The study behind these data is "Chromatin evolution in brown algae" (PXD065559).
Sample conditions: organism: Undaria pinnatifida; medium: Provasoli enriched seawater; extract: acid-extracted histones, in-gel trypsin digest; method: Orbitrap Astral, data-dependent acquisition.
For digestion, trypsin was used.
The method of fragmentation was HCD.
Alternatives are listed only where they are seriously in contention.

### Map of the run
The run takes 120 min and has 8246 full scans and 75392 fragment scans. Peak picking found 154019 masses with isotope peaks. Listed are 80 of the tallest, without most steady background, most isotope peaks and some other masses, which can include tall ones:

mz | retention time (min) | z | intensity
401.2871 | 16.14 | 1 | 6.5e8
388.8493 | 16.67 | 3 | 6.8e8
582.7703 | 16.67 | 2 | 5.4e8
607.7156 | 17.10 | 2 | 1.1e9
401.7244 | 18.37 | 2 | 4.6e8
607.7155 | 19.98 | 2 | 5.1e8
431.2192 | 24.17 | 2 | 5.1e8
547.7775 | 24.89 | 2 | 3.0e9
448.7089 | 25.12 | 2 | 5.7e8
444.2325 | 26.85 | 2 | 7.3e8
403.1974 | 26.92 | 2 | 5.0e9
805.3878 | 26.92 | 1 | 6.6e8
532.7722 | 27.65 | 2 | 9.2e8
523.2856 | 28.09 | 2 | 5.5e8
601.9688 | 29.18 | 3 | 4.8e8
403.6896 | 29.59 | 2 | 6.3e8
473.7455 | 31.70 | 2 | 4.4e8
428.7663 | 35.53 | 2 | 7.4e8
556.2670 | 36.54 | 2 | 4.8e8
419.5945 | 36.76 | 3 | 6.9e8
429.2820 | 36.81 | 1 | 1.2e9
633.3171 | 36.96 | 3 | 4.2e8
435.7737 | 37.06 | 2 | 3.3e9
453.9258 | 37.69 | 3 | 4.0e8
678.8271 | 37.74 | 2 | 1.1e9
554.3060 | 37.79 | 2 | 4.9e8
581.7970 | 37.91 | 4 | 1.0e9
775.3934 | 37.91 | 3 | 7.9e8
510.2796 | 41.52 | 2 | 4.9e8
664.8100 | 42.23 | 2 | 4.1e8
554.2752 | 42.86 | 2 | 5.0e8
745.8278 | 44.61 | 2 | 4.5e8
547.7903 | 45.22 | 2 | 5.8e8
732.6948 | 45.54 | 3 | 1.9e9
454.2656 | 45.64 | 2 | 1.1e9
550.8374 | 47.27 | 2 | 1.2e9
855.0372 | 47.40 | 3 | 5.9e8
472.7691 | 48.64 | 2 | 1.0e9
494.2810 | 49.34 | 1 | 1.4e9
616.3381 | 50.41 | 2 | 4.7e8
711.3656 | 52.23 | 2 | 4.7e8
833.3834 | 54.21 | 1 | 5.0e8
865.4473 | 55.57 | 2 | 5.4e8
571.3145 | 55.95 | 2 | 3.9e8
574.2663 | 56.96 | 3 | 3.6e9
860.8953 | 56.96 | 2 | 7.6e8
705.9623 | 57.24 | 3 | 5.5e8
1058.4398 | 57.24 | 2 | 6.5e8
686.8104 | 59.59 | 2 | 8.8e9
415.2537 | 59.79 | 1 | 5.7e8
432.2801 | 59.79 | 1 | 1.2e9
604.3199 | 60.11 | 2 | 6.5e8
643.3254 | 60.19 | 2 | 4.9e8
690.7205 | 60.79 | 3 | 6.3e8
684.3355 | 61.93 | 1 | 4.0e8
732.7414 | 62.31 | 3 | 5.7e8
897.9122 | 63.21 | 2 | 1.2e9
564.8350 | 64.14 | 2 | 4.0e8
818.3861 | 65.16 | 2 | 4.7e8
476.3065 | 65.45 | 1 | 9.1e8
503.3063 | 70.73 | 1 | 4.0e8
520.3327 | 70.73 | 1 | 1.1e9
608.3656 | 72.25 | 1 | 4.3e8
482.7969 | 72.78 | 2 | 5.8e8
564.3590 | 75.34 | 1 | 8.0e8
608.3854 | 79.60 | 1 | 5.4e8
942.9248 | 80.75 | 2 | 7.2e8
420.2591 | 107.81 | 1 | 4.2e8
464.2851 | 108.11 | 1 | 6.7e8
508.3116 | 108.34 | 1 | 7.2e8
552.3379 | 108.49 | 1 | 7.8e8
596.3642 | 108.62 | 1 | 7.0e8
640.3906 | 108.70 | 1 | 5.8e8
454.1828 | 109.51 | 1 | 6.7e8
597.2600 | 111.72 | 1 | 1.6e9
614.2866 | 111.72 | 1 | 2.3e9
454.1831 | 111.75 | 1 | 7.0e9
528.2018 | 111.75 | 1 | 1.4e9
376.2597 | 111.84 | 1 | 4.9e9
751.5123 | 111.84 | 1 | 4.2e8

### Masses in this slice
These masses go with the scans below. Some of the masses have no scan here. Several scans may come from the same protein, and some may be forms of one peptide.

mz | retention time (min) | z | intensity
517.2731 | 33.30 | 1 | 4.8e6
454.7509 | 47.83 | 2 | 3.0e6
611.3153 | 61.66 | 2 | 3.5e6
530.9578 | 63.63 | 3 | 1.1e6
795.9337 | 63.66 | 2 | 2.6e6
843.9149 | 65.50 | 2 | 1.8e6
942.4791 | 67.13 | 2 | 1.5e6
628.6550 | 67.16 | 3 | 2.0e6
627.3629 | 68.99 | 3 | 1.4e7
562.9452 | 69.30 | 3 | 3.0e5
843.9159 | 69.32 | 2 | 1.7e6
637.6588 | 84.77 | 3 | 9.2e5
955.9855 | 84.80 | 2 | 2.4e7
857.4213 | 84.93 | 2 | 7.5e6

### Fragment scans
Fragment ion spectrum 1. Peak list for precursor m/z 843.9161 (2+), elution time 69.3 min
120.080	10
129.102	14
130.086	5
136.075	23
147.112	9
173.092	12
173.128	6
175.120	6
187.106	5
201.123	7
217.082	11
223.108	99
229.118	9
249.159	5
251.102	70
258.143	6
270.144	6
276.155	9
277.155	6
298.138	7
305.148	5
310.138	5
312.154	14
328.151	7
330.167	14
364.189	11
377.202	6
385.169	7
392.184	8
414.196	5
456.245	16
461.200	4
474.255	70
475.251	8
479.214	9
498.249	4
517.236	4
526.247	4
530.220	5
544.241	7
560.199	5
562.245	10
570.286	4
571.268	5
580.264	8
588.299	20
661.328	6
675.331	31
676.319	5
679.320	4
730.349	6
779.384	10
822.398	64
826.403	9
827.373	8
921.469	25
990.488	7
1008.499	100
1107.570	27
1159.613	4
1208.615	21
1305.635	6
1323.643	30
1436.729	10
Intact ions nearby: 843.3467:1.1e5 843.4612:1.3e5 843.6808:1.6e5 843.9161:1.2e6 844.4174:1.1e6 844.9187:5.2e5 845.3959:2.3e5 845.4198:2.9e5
Interpreted peaks: 147.112 y1 +K, 276.155 y2 +E, 377.202 y3 +T, 474.255 y4 +P, 588.299 y5 +N, 675.331 y6 +S, 822.398 y7 +F, 921.469 y8 +V, 1008.499 y9 +S, 1107.570 y10 +V, 1208.615 y11 +T, 1323.643 y12 +N(deam), 1436.729 y13 +L, 251.102 b2 +SY, 364.189 b3 +L, 479.214 b4 +N(deam), 580.264 b5 +T, 129.102 y1-H2O, 130.086 y1-NH3, 258.143 y2-H2O, 456.245 y4-H2O, 570.286 y5-H2O, 571.268 y5-NH3, 990.488 y9-H2O, 1305.635 y12-H2O, 461.200 b4-H2O, 562.245 b5-H2O, 223.108 a2, 173.128 int(TV-CO), 187.106 int(VS), 201.123 int(TV), 217.082 int(N(deam)T), 229.118 int(LN(deam)), 249.159 int(YL-CO), 277.155 int(YL), 310.138 int(PTE-H2O), 312.154 int(LN(deam)T-H2O), 328.151 int(PTE), 330.167 int(LN(deam)T), 392.184 int(YLN(deam)), 120.080 imm(F), 136.075 imm(Y)
Possible identities:
1. SYLN(deam)TVSVFSNPTEK	high, 99%

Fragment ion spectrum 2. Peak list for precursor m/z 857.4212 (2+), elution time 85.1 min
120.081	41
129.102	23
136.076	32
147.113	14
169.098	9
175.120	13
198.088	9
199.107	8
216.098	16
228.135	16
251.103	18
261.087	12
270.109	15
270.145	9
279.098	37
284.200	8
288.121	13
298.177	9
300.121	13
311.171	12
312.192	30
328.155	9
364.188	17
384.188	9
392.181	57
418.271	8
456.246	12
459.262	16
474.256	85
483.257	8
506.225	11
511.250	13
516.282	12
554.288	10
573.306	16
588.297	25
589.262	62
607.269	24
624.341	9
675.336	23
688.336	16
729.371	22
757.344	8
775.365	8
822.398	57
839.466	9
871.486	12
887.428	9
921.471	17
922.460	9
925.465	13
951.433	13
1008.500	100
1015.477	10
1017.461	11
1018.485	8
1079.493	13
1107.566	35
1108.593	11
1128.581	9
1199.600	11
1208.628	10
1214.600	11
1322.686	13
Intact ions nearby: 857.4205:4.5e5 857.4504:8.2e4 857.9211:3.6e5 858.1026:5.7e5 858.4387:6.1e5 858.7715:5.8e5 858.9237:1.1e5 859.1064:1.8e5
Compared with scan 1, this peptide measures about 27.01 Da heavier. Shared peaks include that scan's y4, y5, y6, y7, y8, y9, y10 and y11. Moved by the same mass: scan 1's b4 to 506.225, b5 to 607.269.
Interpreted peaks: 147.113 y1 +K, 474.256 y4 +PTE, 588.297 y5 +N, 675.336 y6 +S, 822.398 y7 +F, 921.471 y8 +V, 1008.500 y9 +S, 1107.566 y10 +V, 554.288 y10++, 1208.628 y11 +T, 279.098 b2 +(fo)-SY, 392.181 b3 +L, 506.225 b4 +N, 607.269 b5 +T, 129.102 y1-H2O, 456.246 y4-H2O, 261.087 b2-H2O, 589.262 b5-H2O, 688.336 b6-H2O, 775.365 b7-H2O, 251.103 a2, 364.188 a3, 198.088 int(NT-H2O), 199.107 int(PT), 216.098 int(NT), 228.135 int(LN), 120.081 imm(F), 136.076 imm(Y)
Possible identities:
1. (fo)-SYLNTVSVFSNPTEK	fairly high, 85%

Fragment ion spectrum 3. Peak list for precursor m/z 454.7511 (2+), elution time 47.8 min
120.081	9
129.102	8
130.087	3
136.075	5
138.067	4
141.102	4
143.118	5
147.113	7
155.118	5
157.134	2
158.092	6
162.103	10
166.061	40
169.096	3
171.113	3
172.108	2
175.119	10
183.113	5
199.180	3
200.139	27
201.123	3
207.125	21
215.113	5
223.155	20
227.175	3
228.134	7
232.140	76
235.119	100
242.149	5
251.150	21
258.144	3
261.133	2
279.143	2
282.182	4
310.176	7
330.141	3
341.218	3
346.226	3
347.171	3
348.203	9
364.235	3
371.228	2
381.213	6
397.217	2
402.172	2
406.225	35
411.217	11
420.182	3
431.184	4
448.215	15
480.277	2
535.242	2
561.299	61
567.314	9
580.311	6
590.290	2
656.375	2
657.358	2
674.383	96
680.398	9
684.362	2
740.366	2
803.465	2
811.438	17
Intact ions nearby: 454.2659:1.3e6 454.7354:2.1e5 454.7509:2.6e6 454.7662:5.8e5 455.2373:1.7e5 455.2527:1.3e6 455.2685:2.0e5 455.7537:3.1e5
Interpreted peaks: 175.119 y1 +R, 232.140 y2 +G, 347.171 y3 +D, 448.215 y4 +T, 561.299 y5 +I, 674.383 y6 +L, 811.438 y7 +H, 406.225 y7++, 235.119 b2 +PH, 348.203 b3 +L, 158.092 y1-NH3, 215.113 y2-NH3, 330.141 y3-NH3, 431.184 y4-NH3, 656.375 y6-H2O, 657.358 y6-NH3, 397.217 y7-H2O++, 207.125 a2, 199.180 int(LI-CO), 223.155 int(HL-CO), 227.175 int(LI), 251.150 int(HL), 364.235 int(HLI)
Possible identities:
1. PHLITDGR	high, 99%

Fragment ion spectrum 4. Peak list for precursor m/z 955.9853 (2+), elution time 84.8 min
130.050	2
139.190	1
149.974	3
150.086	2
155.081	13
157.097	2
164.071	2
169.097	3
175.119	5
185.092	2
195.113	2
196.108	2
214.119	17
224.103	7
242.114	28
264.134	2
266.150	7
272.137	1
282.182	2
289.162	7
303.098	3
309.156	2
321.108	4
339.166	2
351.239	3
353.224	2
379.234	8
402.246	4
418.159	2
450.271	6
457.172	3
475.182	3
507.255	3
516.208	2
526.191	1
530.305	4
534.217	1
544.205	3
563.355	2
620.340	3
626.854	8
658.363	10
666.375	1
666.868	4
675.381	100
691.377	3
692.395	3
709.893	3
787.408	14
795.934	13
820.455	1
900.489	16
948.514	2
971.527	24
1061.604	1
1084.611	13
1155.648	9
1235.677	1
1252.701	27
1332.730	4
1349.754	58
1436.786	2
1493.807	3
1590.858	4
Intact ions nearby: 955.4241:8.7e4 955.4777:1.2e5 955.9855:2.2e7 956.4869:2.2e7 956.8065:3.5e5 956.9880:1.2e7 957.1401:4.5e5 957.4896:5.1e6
Interpreted peaks: 175.119 y1 +R, 289.162 y2 +N, 402.246 y3 +I, 530.305 y4 +Q, 658.363 y5 +Q, 787.408 y6 +E, 900.489 y7 +L, 971.527 y8 +A, 1084.611 y9 +L, 1155.648 y10 +A, 1252.701 y11 +P, 626.854 y11++, 1349.754 y12 +P, 675.381 y12++, 1436.786 y13 +S, 1493.807 y14 +G, 1590.858 y15 +P, 795.934 y15++, 321.108 b2 +(fo)-YE, 418.159 b3 +P, 475.182 b4 +G, 272.137 y2-NH3, 1235.677 y11-NH3, 1332.730 y12-NH3, 666.375 y12-H2O++, 666.868 y12-NH3++, 709.893 y13-H2O++, 303.098 b2-H2O, 457.172 b4-H2O, 544.205 b5-H2O, 164.071 a1, 155.081 int(PG), 157.097 int(SP-CO), 169.097 int(PA), 185.092 int(SP), 195.113 int(PP), 224.103 int(PGS-H2O), 242.114 int(PGS), 266.150 int(PPA), 282.182 int(PAL), 339.166 int(PGSP), 379.234 int(PPAL), 450.271 int(PPALA), 507.255 int(PGSPPA), 563.355 int(PPALAL)
Possible identities:
1. (fo)-YEPGSPPALALEQQINR	medium, 65%

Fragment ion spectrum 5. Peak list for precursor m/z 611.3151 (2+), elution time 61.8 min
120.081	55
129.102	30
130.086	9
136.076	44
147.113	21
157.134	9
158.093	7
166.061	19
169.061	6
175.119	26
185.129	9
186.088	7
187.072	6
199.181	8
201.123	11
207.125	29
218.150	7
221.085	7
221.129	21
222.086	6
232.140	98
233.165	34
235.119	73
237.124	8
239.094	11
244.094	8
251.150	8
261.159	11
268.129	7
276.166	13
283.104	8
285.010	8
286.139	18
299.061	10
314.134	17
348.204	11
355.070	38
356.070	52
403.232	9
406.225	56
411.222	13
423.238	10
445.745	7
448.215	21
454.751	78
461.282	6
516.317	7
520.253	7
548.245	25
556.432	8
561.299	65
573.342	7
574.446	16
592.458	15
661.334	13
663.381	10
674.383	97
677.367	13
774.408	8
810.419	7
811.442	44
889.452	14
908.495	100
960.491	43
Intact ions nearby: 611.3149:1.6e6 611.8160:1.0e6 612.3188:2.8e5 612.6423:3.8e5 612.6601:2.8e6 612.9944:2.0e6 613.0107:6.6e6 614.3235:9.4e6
Relative to scan 3, the neutral mass is about 313.13 Da heavier. The peaks in common include scan 3's y1, y2, y4, y5, y6, y7 and y7++. Shifted by that mass: scan 3's b2 to 548.245 (b5 here), b3 to 661.334 (b6 here).
Interpreted peaks: 175.119 y1 +R, 232.140 y2 +G, 448.215 y4 +TD, 561.299 y5 +I, 674.383 y6 +L, 811.442 y7 +H, 406.225 y7++, 908.495 y8 +P, 454.751 y8++, 314.134 b3 +(fo)-DGL, 548.245 b5 +PH, 661.334 b6 +L, 774.408 b7 +I, 158.093 y1-NH3, 445.745 y8-H2O++, 286.139 a3, 520.253 a5, 207.125 int(PH-CO), 235.119 int(PH), 251.150 int(HL), 348.204 int(LPH)
Possible identities:
1. (fo)-DGLPHLITDGR	medium, 80%

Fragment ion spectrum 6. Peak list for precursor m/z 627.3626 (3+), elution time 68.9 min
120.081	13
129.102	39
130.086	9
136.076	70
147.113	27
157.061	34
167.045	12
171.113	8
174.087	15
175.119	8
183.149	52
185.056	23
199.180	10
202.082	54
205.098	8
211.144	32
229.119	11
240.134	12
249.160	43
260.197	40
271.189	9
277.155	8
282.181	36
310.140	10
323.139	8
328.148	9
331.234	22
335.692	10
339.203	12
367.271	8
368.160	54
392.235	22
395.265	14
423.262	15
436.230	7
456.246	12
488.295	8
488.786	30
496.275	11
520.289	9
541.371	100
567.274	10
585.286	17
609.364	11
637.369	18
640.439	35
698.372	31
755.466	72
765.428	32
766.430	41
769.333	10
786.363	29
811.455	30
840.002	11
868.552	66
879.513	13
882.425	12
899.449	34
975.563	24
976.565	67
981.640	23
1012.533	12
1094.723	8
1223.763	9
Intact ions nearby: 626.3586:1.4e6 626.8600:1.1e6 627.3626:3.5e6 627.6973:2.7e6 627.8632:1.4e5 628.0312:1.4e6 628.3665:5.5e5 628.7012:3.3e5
Interpreted peaks: 147.113 y1 +K, 260.197 y2 +L, 331.234 y3 +A, 541.371 y5 +PL, 271.189 y5++, 640.439 y6 +V, 755.466 y7 +D, 868.552 y8 +I, 981.640 y9 +I, 1094.723 y10 +I, 1223.763 y11 +E, 840.002 y15++, 202.082 b2 +SN, 786.363 b7, 899.449 b8 +I, 1012.533 b9 +I, 129.102 y1-H2O, 130.086 y1-NH3, 185.056 b2-NH3, 769.333 b7-NH3, 882.425 b8-NH3, 766.430 b14-H2O++, 174.087 a2, 183.149 int(PL-CO), 211.144 int(PL), 229.119 int(ID), 282.181 int(PLA), 310.140 int(PTE-H2O), 328.148 int(PTE), 395.265 int(PLAL), 456.246 int(PTEK), 585.286 int(PTEKE), 698.372 int(PTEKEI)
Possible identities:
1. SNPTEKEIIIDVPLALK	medium, 80%
2. SNPTEKEIILDVPLALK	very low, 20%

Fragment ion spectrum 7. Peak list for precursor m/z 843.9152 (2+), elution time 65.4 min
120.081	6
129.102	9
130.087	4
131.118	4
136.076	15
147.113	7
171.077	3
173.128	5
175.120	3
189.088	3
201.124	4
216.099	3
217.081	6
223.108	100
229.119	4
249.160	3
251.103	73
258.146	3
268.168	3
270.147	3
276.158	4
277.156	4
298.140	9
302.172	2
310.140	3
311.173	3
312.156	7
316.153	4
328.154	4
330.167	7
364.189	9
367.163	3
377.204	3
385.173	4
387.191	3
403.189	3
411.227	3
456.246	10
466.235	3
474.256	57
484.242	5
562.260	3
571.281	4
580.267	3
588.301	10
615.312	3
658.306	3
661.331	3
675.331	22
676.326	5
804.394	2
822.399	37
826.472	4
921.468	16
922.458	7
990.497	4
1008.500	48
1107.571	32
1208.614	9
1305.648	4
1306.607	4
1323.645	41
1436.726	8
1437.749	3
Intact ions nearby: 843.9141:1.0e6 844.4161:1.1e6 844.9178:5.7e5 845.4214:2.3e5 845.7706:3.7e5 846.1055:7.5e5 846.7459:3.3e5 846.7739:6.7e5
Same precursor as scan 1, but 4 min earlier. Recurring here: scan 1's y6, y7, y8, y9, y10, y11, y12 and y13.
Interpreted peaks: 147.113 y1 +K, 276.158 y2 +E, 377.204 y3 +T, 474.256 y4 +P, 588.301 y5 +N, 675.331 y6 +S, 822.399 y7 +F, 921.468 y8 +V, 1008.500 y9 +S, 1107.571 y10 +V, 1208.614 y11 +T, 1323.645 y12 +N(deam), 1436.726 y13 +L, 251.103 b2 +SY, 364.189 b3 +L, 580.267 b5 +N(deam)T, 129.102 y1-H2O, 130.087 y1-NH3, 258.146 y2-H2O, 456.246 y4-H2O, 658.306 y6-NH3, 804.394 y7-H2O, 403.189 y7-NH3++, 990.497 y9-H2O, 1306.607 y12-NH3, 223.108 a2, 173.128 int(TV-CO), 189.088 int(N(deam)T-CO), 201.124 int(TV), 217.081 int(N(deam)T), 229.119 int(LN(deam)), 249.160 int(YL-CO), 277.156 int(YL), 298.140 int(N(deam)TV-H2O), 312.156 int(LN(deam)T-H2O), 316.153 int(N(deam)TV), 330.167 int(LN(deam)T), 120.081 imm(F), 136.076 imm(Y)
Possible identities:
1. SYLN(deam)TVSVFSNPTEK	high, 99%

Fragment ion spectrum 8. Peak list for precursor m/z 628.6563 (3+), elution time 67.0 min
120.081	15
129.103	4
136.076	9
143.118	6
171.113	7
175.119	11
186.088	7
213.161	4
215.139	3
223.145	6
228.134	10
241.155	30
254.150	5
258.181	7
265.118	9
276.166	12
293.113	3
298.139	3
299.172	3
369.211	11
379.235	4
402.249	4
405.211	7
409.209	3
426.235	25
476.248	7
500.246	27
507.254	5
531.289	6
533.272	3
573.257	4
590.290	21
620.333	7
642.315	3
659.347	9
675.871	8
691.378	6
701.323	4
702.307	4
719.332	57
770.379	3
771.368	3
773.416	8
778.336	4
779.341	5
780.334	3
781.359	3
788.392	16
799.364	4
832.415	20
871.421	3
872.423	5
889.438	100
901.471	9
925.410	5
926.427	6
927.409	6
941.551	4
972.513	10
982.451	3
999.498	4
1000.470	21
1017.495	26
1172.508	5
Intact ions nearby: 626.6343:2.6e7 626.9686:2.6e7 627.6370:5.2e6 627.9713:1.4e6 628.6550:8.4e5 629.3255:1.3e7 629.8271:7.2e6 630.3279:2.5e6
Interpreted peaks: 175.119 y1 +R, 402.249 y3 +IN, 531.289 y4 +Q(deam), 659.347 y5 +Q, 788.392 y6 +E, 901.471 y7 +L, 972.513 y8 +A, 675.871 y12++, 293.113 b2 +YE, 799.364 b8, 642.315 y5-NH3, 770.379 y6-H2O, 771.368 y6-NH3, 781.359 b8-H2O, 265.118 a2, 136.076 imm(Y)
Possible identities:
1. YEPGSPPALALEQQ(deam)INR	fairly high, 85%
2. YEPGSPPALALEQQIN(deam)R	very low, 10%

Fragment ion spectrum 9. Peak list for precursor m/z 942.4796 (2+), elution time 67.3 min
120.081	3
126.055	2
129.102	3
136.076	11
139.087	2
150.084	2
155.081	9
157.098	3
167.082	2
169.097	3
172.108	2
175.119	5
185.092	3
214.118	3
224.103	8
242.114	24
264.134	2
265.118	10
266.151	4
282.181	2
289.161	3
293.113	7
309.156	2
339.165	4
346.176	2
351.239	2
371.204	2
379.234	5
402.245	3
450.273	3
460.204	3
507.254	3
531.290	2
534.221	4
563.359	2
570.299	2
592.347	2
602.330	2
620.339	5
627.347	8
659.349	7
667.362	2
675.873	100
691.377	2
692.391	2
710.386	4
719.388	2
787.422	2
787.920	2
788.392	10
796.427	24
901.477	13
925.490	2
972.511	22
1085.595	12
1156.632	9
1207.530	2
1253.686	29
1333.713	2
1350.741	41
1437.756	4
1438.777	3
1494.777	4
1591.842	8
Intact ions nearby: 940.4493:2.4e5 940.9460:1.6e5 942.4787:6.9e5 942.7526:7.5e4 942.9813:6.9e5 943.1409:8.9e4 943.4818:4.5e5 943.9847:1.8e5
The same neutral mass as scan 8, at another charge and at about the same time. The peaks in common include scan 8's y1, y3, y4, y5, y6, y7, y8 and y12++.
Interpreted peaks: 175.119 y1 +R, 289.161 y2 +N, 402.245 y3 +I, 531.290 y4 +Q(deam), 659.349 y5 +Q, 788.392 y6 +E, 901.477 y7 +L, 972.511 y8 +A, 1085.595 y9 +L, 1156.632 y10 +A, 1253.686 y11 +P, 627.347 y11++, 1350.741 y12 +P, 675.873 y12++, 1437.756 y13 +S, 719.388 y13++, 1494.777 y14 +G, 1591.842 y15 +P, 796.427 y15++, 293.113 b2 +YE, 534.221 b5 +PGS, 1333.713 y12-NH3, 667.362 y12-NH3++, 710.386 y13-H2O++, 787.422 y15-H2O++, 787.920 y15-NH3++, 265.118 a2, 155.081 int(PG), 157.098 int(SP-CO), 167.082 int(SP-H2O), 169.097 int(PA), 185.092 int(SP), 224.103 int(PGS-H2O), 242.114 int(PGS), 266.151 int(PPA), 282.181 int(PAL), 339.165 int(PGSP), 379.234 int(PPAL), 450.273 int(PPALA), 507.254 int(PGSPPA), 563.359 int(PPALAL), 136.076 imm(Y)
Possible identities:
1. YEPGSPPALALEQQ(deam)INR	fairly high, 95%
2. YEPGSPPALALEQ(deam)QINR	very low, 5%

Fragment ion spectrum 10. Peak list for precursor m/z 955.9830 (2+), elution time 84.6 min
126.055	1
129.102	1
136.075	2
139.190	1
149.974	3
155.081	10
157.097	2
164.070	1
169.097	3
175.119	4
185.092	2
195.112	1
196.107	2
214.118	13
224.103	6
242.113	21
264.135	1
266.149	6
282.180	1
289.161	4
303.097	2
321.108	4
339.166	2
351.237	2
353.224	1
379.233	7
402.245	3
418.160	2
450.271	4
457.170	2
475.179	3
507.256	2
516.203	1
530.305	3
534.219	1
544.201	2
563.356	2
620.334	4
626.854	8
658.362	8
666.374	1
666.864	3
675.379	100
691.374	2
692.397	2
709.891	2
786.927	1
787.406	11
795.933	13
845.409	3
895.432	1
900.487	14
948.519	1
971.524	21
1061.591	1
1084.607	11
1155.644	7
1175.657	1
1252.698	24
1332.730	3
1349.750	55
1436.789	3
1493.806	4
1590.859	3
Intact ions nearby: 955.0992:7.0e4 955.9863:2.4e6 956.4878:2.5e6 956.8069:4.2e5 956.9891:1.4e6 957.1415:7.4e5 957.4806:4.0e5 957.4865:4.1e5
Relative to scan 9, this peptide measures about 27.01 Da heavier. Recurring here: scan 9's y1, y2 and y3.
Interpreted peaks: 175.119 y1 +R, 289.161 y2 +N, 402.245 y3 +I, 530.305 y4 +Q, 658.362 y5 +Q, 787.406 y6 +E, 900.487 y7 +L, 971.524 y8 +A, 1084.607 y9 +L, 1155.644 y10 +A, 1252.698 y11 +P, 626.854 y11++, 1349.750 y12 +P, 675.379 y12++, 1436.789 y13 +S, 1493.806 y14 +G, 1590.859 y15 +P, 795.933 y15++, 321.108 b2 +(fo)-YE, 418.160 b3 +P, 475.179 b4 +G, 1332.730 y12-NH3, 666.374 y12-H2O++, 666.864 y12-NH3++, 709.891 y13-H2O++, 786.927 y15-H2O++, 303.097 b2-H2O, 457.170 b4-H2O, 544.201 b5-H2O, 164.070 a1, 155.081 int(PG), 157.097 int(SP-CO), 169.097 int(PA), 185.092 int(SP), 195.112 int(PP), 224.103 int(PGS-H2O), 242.113 int(PGS), 266.149 int(PPA), 282.180 int(PAL), 339.166 int(PGSP), 379.233 int(PPAL), 450.271 int(PPALA), 507.256 int(PGSPPA), 563.356 int(PPALAL), 136.075 imm(Y)
Possible identities:
1. (fo)-YEPGSPPALALEQQINR	medium, 70%

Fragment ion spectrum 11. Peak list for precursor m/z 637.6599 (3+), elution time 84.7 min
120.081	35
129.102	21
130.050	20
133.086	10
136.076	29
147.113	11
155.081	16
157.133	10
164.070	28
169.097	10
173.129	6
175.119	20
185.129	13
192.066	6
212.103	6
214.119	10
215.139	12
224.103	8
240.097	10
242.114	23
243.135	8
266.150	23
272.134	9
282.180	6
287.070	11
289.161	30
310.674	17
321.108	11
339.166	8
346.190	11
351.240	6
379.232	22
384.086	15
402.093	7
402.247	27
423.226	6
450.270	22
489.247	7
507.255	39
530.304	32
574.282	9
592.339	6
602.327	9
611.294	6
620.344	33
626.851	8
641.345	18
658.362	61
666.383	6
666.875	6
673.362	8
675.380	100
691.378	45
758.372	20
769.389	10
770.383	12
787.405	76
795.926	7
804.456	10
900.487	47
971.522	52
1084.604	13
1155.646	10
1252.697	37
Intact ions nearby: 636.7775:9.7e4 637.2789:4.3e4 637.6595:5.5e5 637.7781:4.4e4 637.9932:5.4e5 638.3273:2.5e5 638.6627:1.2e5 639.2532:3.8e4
Compared with scan 9, the neutral mass is about 27.01 Da heavier. The peaks in common include scan 9's y1, y2 and y3.
Interpreted peaks: 175.119 y1 +R, 289.161 y2 +N, 402.247 y3 +I, 530.304 y4 +Q, 658.362 y5 +Q, 787.405 y6 +E, 900.487 y7 +L, 971.522 y8 +A, 1084.604 y9 +L, 1155.646 y10 +A, 1252.697 y11 +P, 626.851 y11++, 675.380 y12++ +P, 795.926 y15++ +PGS, 192.066 b1 +(fo)-Y, 321.108 b2 +E, 272.134 y2-NH3, 769.389 y6-H2O, 770.383 y6-NH3, 666.875 y12-NH3++, 164.070 a1, 155.081 int(PG), 157.133 int(AL-CO), 169.097 int(PA), 185.129 int(AL), 215.139 int(LE-CO), 224.103 int(PGS-H2O), 242.114 int(PGS), 243.135 int(LE), 266.150 int(PPA), 282.180 int(PAL), 339.166 int(PGSP), 379.232 int(PPAL), 450.270 int(PPALA), 507.255 int(PGSPPA), 136.076 imm(Y)
Possible identities:
1. (fo)-YEPGSPPALALEQQINR	fairly high, 85%

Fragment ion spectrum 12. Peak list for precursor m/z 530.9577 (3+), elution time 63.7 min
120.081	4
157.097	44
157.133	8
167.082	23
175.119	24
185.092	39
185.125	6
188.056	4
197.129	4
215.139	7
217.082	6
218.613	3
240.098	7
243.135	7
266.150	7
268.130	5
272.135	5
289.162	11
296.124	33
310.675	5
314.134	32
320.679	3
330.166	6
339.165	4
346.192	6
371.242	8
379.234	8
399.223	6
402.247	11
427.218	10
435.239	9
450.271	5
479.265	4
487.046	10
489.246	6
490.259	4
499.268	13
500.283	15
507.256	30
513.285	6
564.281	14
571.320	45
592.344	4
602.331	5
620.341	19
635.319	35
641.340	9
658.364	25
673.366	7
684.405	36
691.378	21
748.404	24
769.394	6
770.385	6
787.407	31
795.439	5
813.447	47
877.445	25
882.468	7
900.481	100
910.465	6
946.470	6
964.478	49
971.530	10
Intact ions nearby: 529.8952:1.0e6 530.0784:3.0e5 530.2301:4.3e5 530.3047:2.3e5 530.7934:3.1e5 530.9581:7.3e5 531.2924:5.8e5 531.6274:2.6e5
Relative to scan 9, this peptide measures about 293.09 Da lighter. Recurring here: that scan's y1, y2 and y3.
Interpreted peaks: 175.119 y1 +R, 289.162 y2 +N, 402.247 y3 +I, 658.364 y5 +QQ, 787.407 y6 +E, 971.530 y8 +AL, 339.165 b4, 507.256 b6 +PA, 620.341 b7 +L, 691.378 b8 +A, 272.135 y2-NH3, 641.340 y5-NH3, 769.394 y6-H2O, 770.385 y6-NH3, 489.246 b6-H2O, 602.331 b7-H2O, 673.366 b8-H2O, 479.265 a6, 592.344 a7, 266.150 int(PPA), 379.234 int(PPAL), 450.271 int(PPALA)
Possible identities:
1. PGSPPALALEQQINR	fairly high, 95%

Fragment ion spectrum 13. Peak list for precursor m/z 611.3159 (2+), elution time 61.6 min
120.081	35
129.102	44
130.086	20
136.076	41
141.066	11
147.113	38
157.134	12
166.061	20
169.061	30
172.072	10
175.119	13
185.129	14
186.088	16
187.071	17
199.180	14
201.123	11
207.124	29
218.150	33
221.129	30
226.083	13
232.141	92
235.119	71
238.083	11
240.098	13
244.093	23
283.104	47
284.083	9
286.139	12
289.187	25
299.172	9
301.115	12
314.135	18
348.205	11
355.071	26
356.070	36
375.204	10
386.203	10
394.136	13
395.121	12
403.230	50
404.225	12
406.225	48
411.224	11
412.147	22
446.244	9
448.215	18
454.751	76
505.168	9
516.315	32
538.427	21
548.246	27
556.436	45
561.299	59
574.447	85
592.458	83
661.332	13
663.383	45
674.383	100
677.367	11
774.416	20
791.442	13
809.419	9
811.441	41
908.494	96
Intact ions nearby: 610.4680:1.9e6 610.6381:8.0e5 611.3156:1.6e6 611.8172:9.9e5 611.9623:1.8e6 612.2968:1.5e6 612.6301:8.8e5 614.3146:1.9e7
Against scan 3, the neutral mass is about 313.13 Da heavier. Shared peaks include scan 3's y1, y2, y4, y5, y6, y7 and y7++. Shifted by that mass: scan 3's b2 to 548.246 (b5 here), b3 to 661.332 (b6 here).
Interpreted peaks: 175.119 y1 +R, 232.141 y2 +G, 448.215 y4 +TD, 561.299 y5 +I, 674.383 y6 +L, 811.441 y7 +H, 406.225 y7++, 908.494 y8 +P, 454.751 y8++, 314.135 b3 +(fo)-DGL, 548.246 b5 +PH, 661.332 b6 +L, 774.416 b7 +I, 286.139 a3, 348.205 int(LPH)
Possible identities:
1. (fo)-DGLPHLITDGR	medium, 80%

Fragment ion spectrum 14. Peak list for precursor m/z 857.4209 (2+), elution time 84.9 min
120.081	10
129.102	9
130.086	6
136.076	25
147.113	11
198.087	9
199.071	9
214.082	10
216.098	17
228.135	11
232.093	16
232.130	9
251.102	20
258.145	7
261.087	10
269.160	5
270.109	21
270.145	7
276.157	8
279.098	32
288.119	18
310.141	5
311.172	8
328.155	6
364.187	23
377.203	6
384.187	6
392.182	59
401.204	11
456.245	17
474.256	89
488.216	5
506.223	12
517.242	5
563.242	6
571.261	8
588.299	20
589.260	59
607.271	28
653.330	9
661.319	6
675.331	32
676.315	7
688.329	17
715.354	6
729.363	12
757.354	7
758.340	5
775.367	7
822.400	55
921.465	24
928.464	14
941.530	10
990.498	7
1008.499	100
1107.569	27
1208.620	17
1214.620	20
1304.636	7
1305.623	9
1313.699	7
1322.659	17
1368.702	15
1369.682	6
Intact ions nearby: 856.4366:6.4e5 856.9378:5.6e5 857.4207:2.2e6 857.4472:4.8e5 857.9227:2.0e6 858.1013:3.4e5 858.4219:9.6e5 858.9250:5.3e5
The same precursor as scan 2 and at about the same time. Shared peaks include that scan's y4, y5, y6, y7, y8, y9, y10 and y11.
Interpreted peaks: 147.113 y1 +K, 276.157 y2 +E, 377.203 y3 +T, 474.256 y4 +P, 588.299 y5 +N, 675.331 y6 +S, 822.400 y7 +F, 921.465 y8 +V, 1008.499 y9 +S, 1107.569 y10 +V, 1208.620 y11 +T, 1322.659 y12 +N, 279.098 b2 +(fo)-SY, 392.182 b3 +L, 506.223 b4 +N, 607.271 b5 +T, 129.102 y1-H2O, 130.086 y1-NH3, 258.145 y2-H2O, 456.245 y4-H2O, 990.498 y9-H2O, 1305.623 y12-NH3, 261.087 b2-H2O, 488.216 b4-H2O, 589.260 b5-H2O, 688.329 b6-H2O, 775.367 b7-H2O, 251.102 a2, 364.187 a3, 198.087 int(NT-H2O), 216.098 int(NT), 228.135 int(LN), 120.081 imm(F), 136.076 imm(Y)
Possible identities:
1. (fo)-SYLNTVSVFSNPTEK	fairly high, 85%

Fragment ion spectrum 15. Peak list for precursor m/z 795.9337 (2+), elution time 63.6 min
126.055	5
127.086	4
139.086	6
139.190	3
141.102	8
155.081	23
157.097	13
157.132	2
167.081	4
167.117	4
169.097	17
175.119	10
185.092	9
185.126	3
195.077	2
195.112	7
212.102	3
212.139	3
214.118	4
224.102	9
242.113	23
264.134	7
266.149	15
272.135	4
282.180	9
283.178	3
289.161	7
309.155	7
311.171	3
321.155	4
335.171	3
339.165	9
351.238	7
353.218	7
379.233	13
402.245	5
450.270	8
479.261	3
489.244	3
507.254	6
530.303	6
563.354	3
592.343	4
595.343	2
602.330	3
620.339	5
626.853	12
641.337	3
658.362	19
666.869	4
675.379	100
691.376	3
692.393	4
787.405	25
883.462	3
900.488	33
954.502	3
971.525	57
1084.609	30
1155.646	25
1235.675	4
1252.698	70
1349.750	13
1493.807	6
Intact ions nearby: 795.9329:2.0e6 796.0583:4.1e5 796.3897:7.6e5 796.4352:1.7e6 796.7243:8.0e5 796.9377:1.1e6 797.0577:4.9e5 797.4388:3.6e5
The same neutral mass as scan 12, in a different charge state and at about the same time. Shared peaks include scan 12's b7, b8, y1, y2, y3, y5, y6 and y8.
Interpreted peaks: 175.119 y1 +R, 289.161 y2 +N, 402.245 y3 +I, 530.303 y4 +Q, 658.362 y5 +Q, 787.405 y6 +E, 900.488 y7 +L, 971.525 y8 +A, 1084.609 y9 +L, 1155.646 y10 +A, 1252.698 y11 +P, 626.853 y11++, 1349.750 y12 +P, 675.379 y12++, 1493.807 y14 +GS, 155.081 b2 +PG, 242.113 b3 +S, 339.165 b4 +P, 507.254 b6 +PA, 620.339 b7 +L, 691.376 b8 +A, 272.135 y2-NH3, 641.337 y5-NH3, 883.462 y7-NH3, 954.502 y8-NH3, 1235.675 y11-NH3, 666.869 y12-NH3++, 224.102 b3-H2O, 321.155 b4-H2O, 489.244 b6-H2O, 602.330 b7-H2O, 127.086 a2, 214.118 a3, 311.171 a4, 479.261 a6, 592.343 a7, 141.102 int(PA-CO), 157.097 int(SP-CO), 157.132 int(AL-CO), 167.081 int(SP-H2O), 167.117 int(PP-CO), 169.097 int(PA), 185.092 int(SP), 185.126 int(AL), 195.112 int(PP), 266.149 int(PPA), 282.180 int(PAL), 353.218 int(PALA), 379.233 int(PPAL), 450.270 int(PPALA), 563.354 int(PPALAL), 595.343 int(PALALE)
Possible identities:
1. PGSPPALALEQQINR	high, 99%

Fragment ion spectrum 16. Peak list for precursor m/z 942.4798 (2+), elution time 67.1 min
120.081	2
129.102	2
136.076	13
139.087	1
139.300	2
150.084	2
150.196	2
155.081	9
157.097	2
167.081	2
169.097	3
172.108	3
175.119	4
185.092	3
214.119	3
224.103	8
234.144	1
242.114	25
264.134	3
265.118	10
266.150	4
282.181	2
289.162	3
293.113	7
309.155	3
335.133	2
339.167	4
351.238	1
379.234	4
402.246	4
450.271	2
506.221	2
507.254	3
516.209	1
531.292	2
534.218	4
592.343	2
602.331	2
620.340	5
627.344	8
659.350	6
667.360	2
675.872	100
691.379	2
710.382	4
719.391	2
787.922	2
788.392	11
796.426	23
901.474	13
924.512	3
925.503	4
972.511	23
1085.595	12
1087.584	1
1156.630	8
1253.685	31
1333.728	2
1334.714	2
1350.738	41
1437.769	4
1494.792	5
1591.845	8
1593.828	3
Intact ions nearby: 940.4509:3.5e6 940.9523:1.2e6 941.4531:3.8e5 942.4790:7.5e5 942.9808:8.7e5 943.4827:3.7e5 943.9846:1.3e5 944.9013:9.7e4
Same precursor as scan 9 and at about the same time. Recurring here: scan 9's y11++, y12, y12++, y13, y13++, y14, y15 and y15++.
Interpreted peaks: 175.119 y1 +R, 289.162 y2 +N, 402.246 y3 +I, 531.292 y4 +Q(deam), 659.350 y5 +Q, 788.392 y6 +E, 901.474 y7 +L, 972.511 y8 +A, 1085.595 y9 +L, 1156.630 y10 +A, 1253.685 y11 +P, 627.344 y11++, 1350.738 y12 +P, 675.872 y12++, 1437.769 y13 +S, 719.391 y13++, 1494.792 y14 +G, 1591.845 y15 +P, 796.426 y15++, 293.113 b2 +YE, 534.218 b5 +PGS, 667.360 y12-NH3++, 710.382 y13-H2O++, 516.209 b5-H2O, 265.118 a2, 506.221 a5, 155.081 int(PG), 157.097 int(SP-CO), 167.081 int(SP-H2O), 169.097 int(PA), 185.092 int(SP), 224.103 int(PGS-H2O), 242.114 int(PGS), 266.150 int(PPA), 282.181 int(PAL), 339.167 int(PGSP), 379.234 int(PPAL), 450.271 int(PPALA), 507.254 int(PGSPPA), 136.076 imm(Y)
Possible identities:
1. YEPGSPPALALEQQ(deam)INR	fairly high, 90%
2. YEPGSPPALALEQ(deam)QINR	very low, 10%

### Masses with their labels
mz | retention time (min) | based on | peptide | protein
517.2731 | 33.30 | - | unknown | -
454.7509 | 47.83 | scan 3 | PHLITDGR | psaF
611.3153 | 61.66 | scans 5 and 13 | (fo)-DGLPHLITDGR (uncertain) | psaF, if the peptide is right
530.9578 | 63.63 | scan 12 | PGSPPALALEQQINR | psaF
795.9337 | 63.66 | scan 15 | PGSPPALALEQQINR | psaF
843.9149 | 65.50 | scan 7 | SYLN(deam)TVSVFSNPTEK | psaF
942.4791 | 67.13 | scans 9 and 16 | YEPGSPPALALEQQ(deam)INR (site uncertain) | psaF
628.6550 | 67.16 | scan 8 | YEPGSPPALALEQQ(deam)INR (site uncertain) | psaF
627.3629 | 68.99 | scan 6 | SNPTEKEIIIDVPLALK (I or L uncertain) | psaF
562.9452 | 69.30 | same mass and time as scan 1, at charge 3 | SYLN(deam)TVSVFSNPTEK | psaF
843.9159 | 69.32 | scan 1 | SYLN(deam)TVSVFSNPTEK | psaF
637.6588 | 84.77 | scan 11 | (fo)-YEPGSPPALALEQQINR | psaF
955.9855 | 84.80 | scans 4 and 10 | (fo)-YEPGSPPALALEQQINR (uncertain) | psaF, if the peptide is right
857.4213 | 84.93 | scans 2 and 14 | (fo)-SYLNTVSVFSNPTEK | psaF

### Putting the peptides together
- Scans 1, 2, 3, 6, 7, 8, 9, 11, 12, 14, 15 and 16: 5 peptides of Photosystem I reaction center subunit III (psaF, A0A6B7IL34, Scytosiphon promiscuus). These scans cover residues 55-71, 92-99 and 126-151 of its 184 residues. Scans 4, 5, 10 and 13 may belong here too.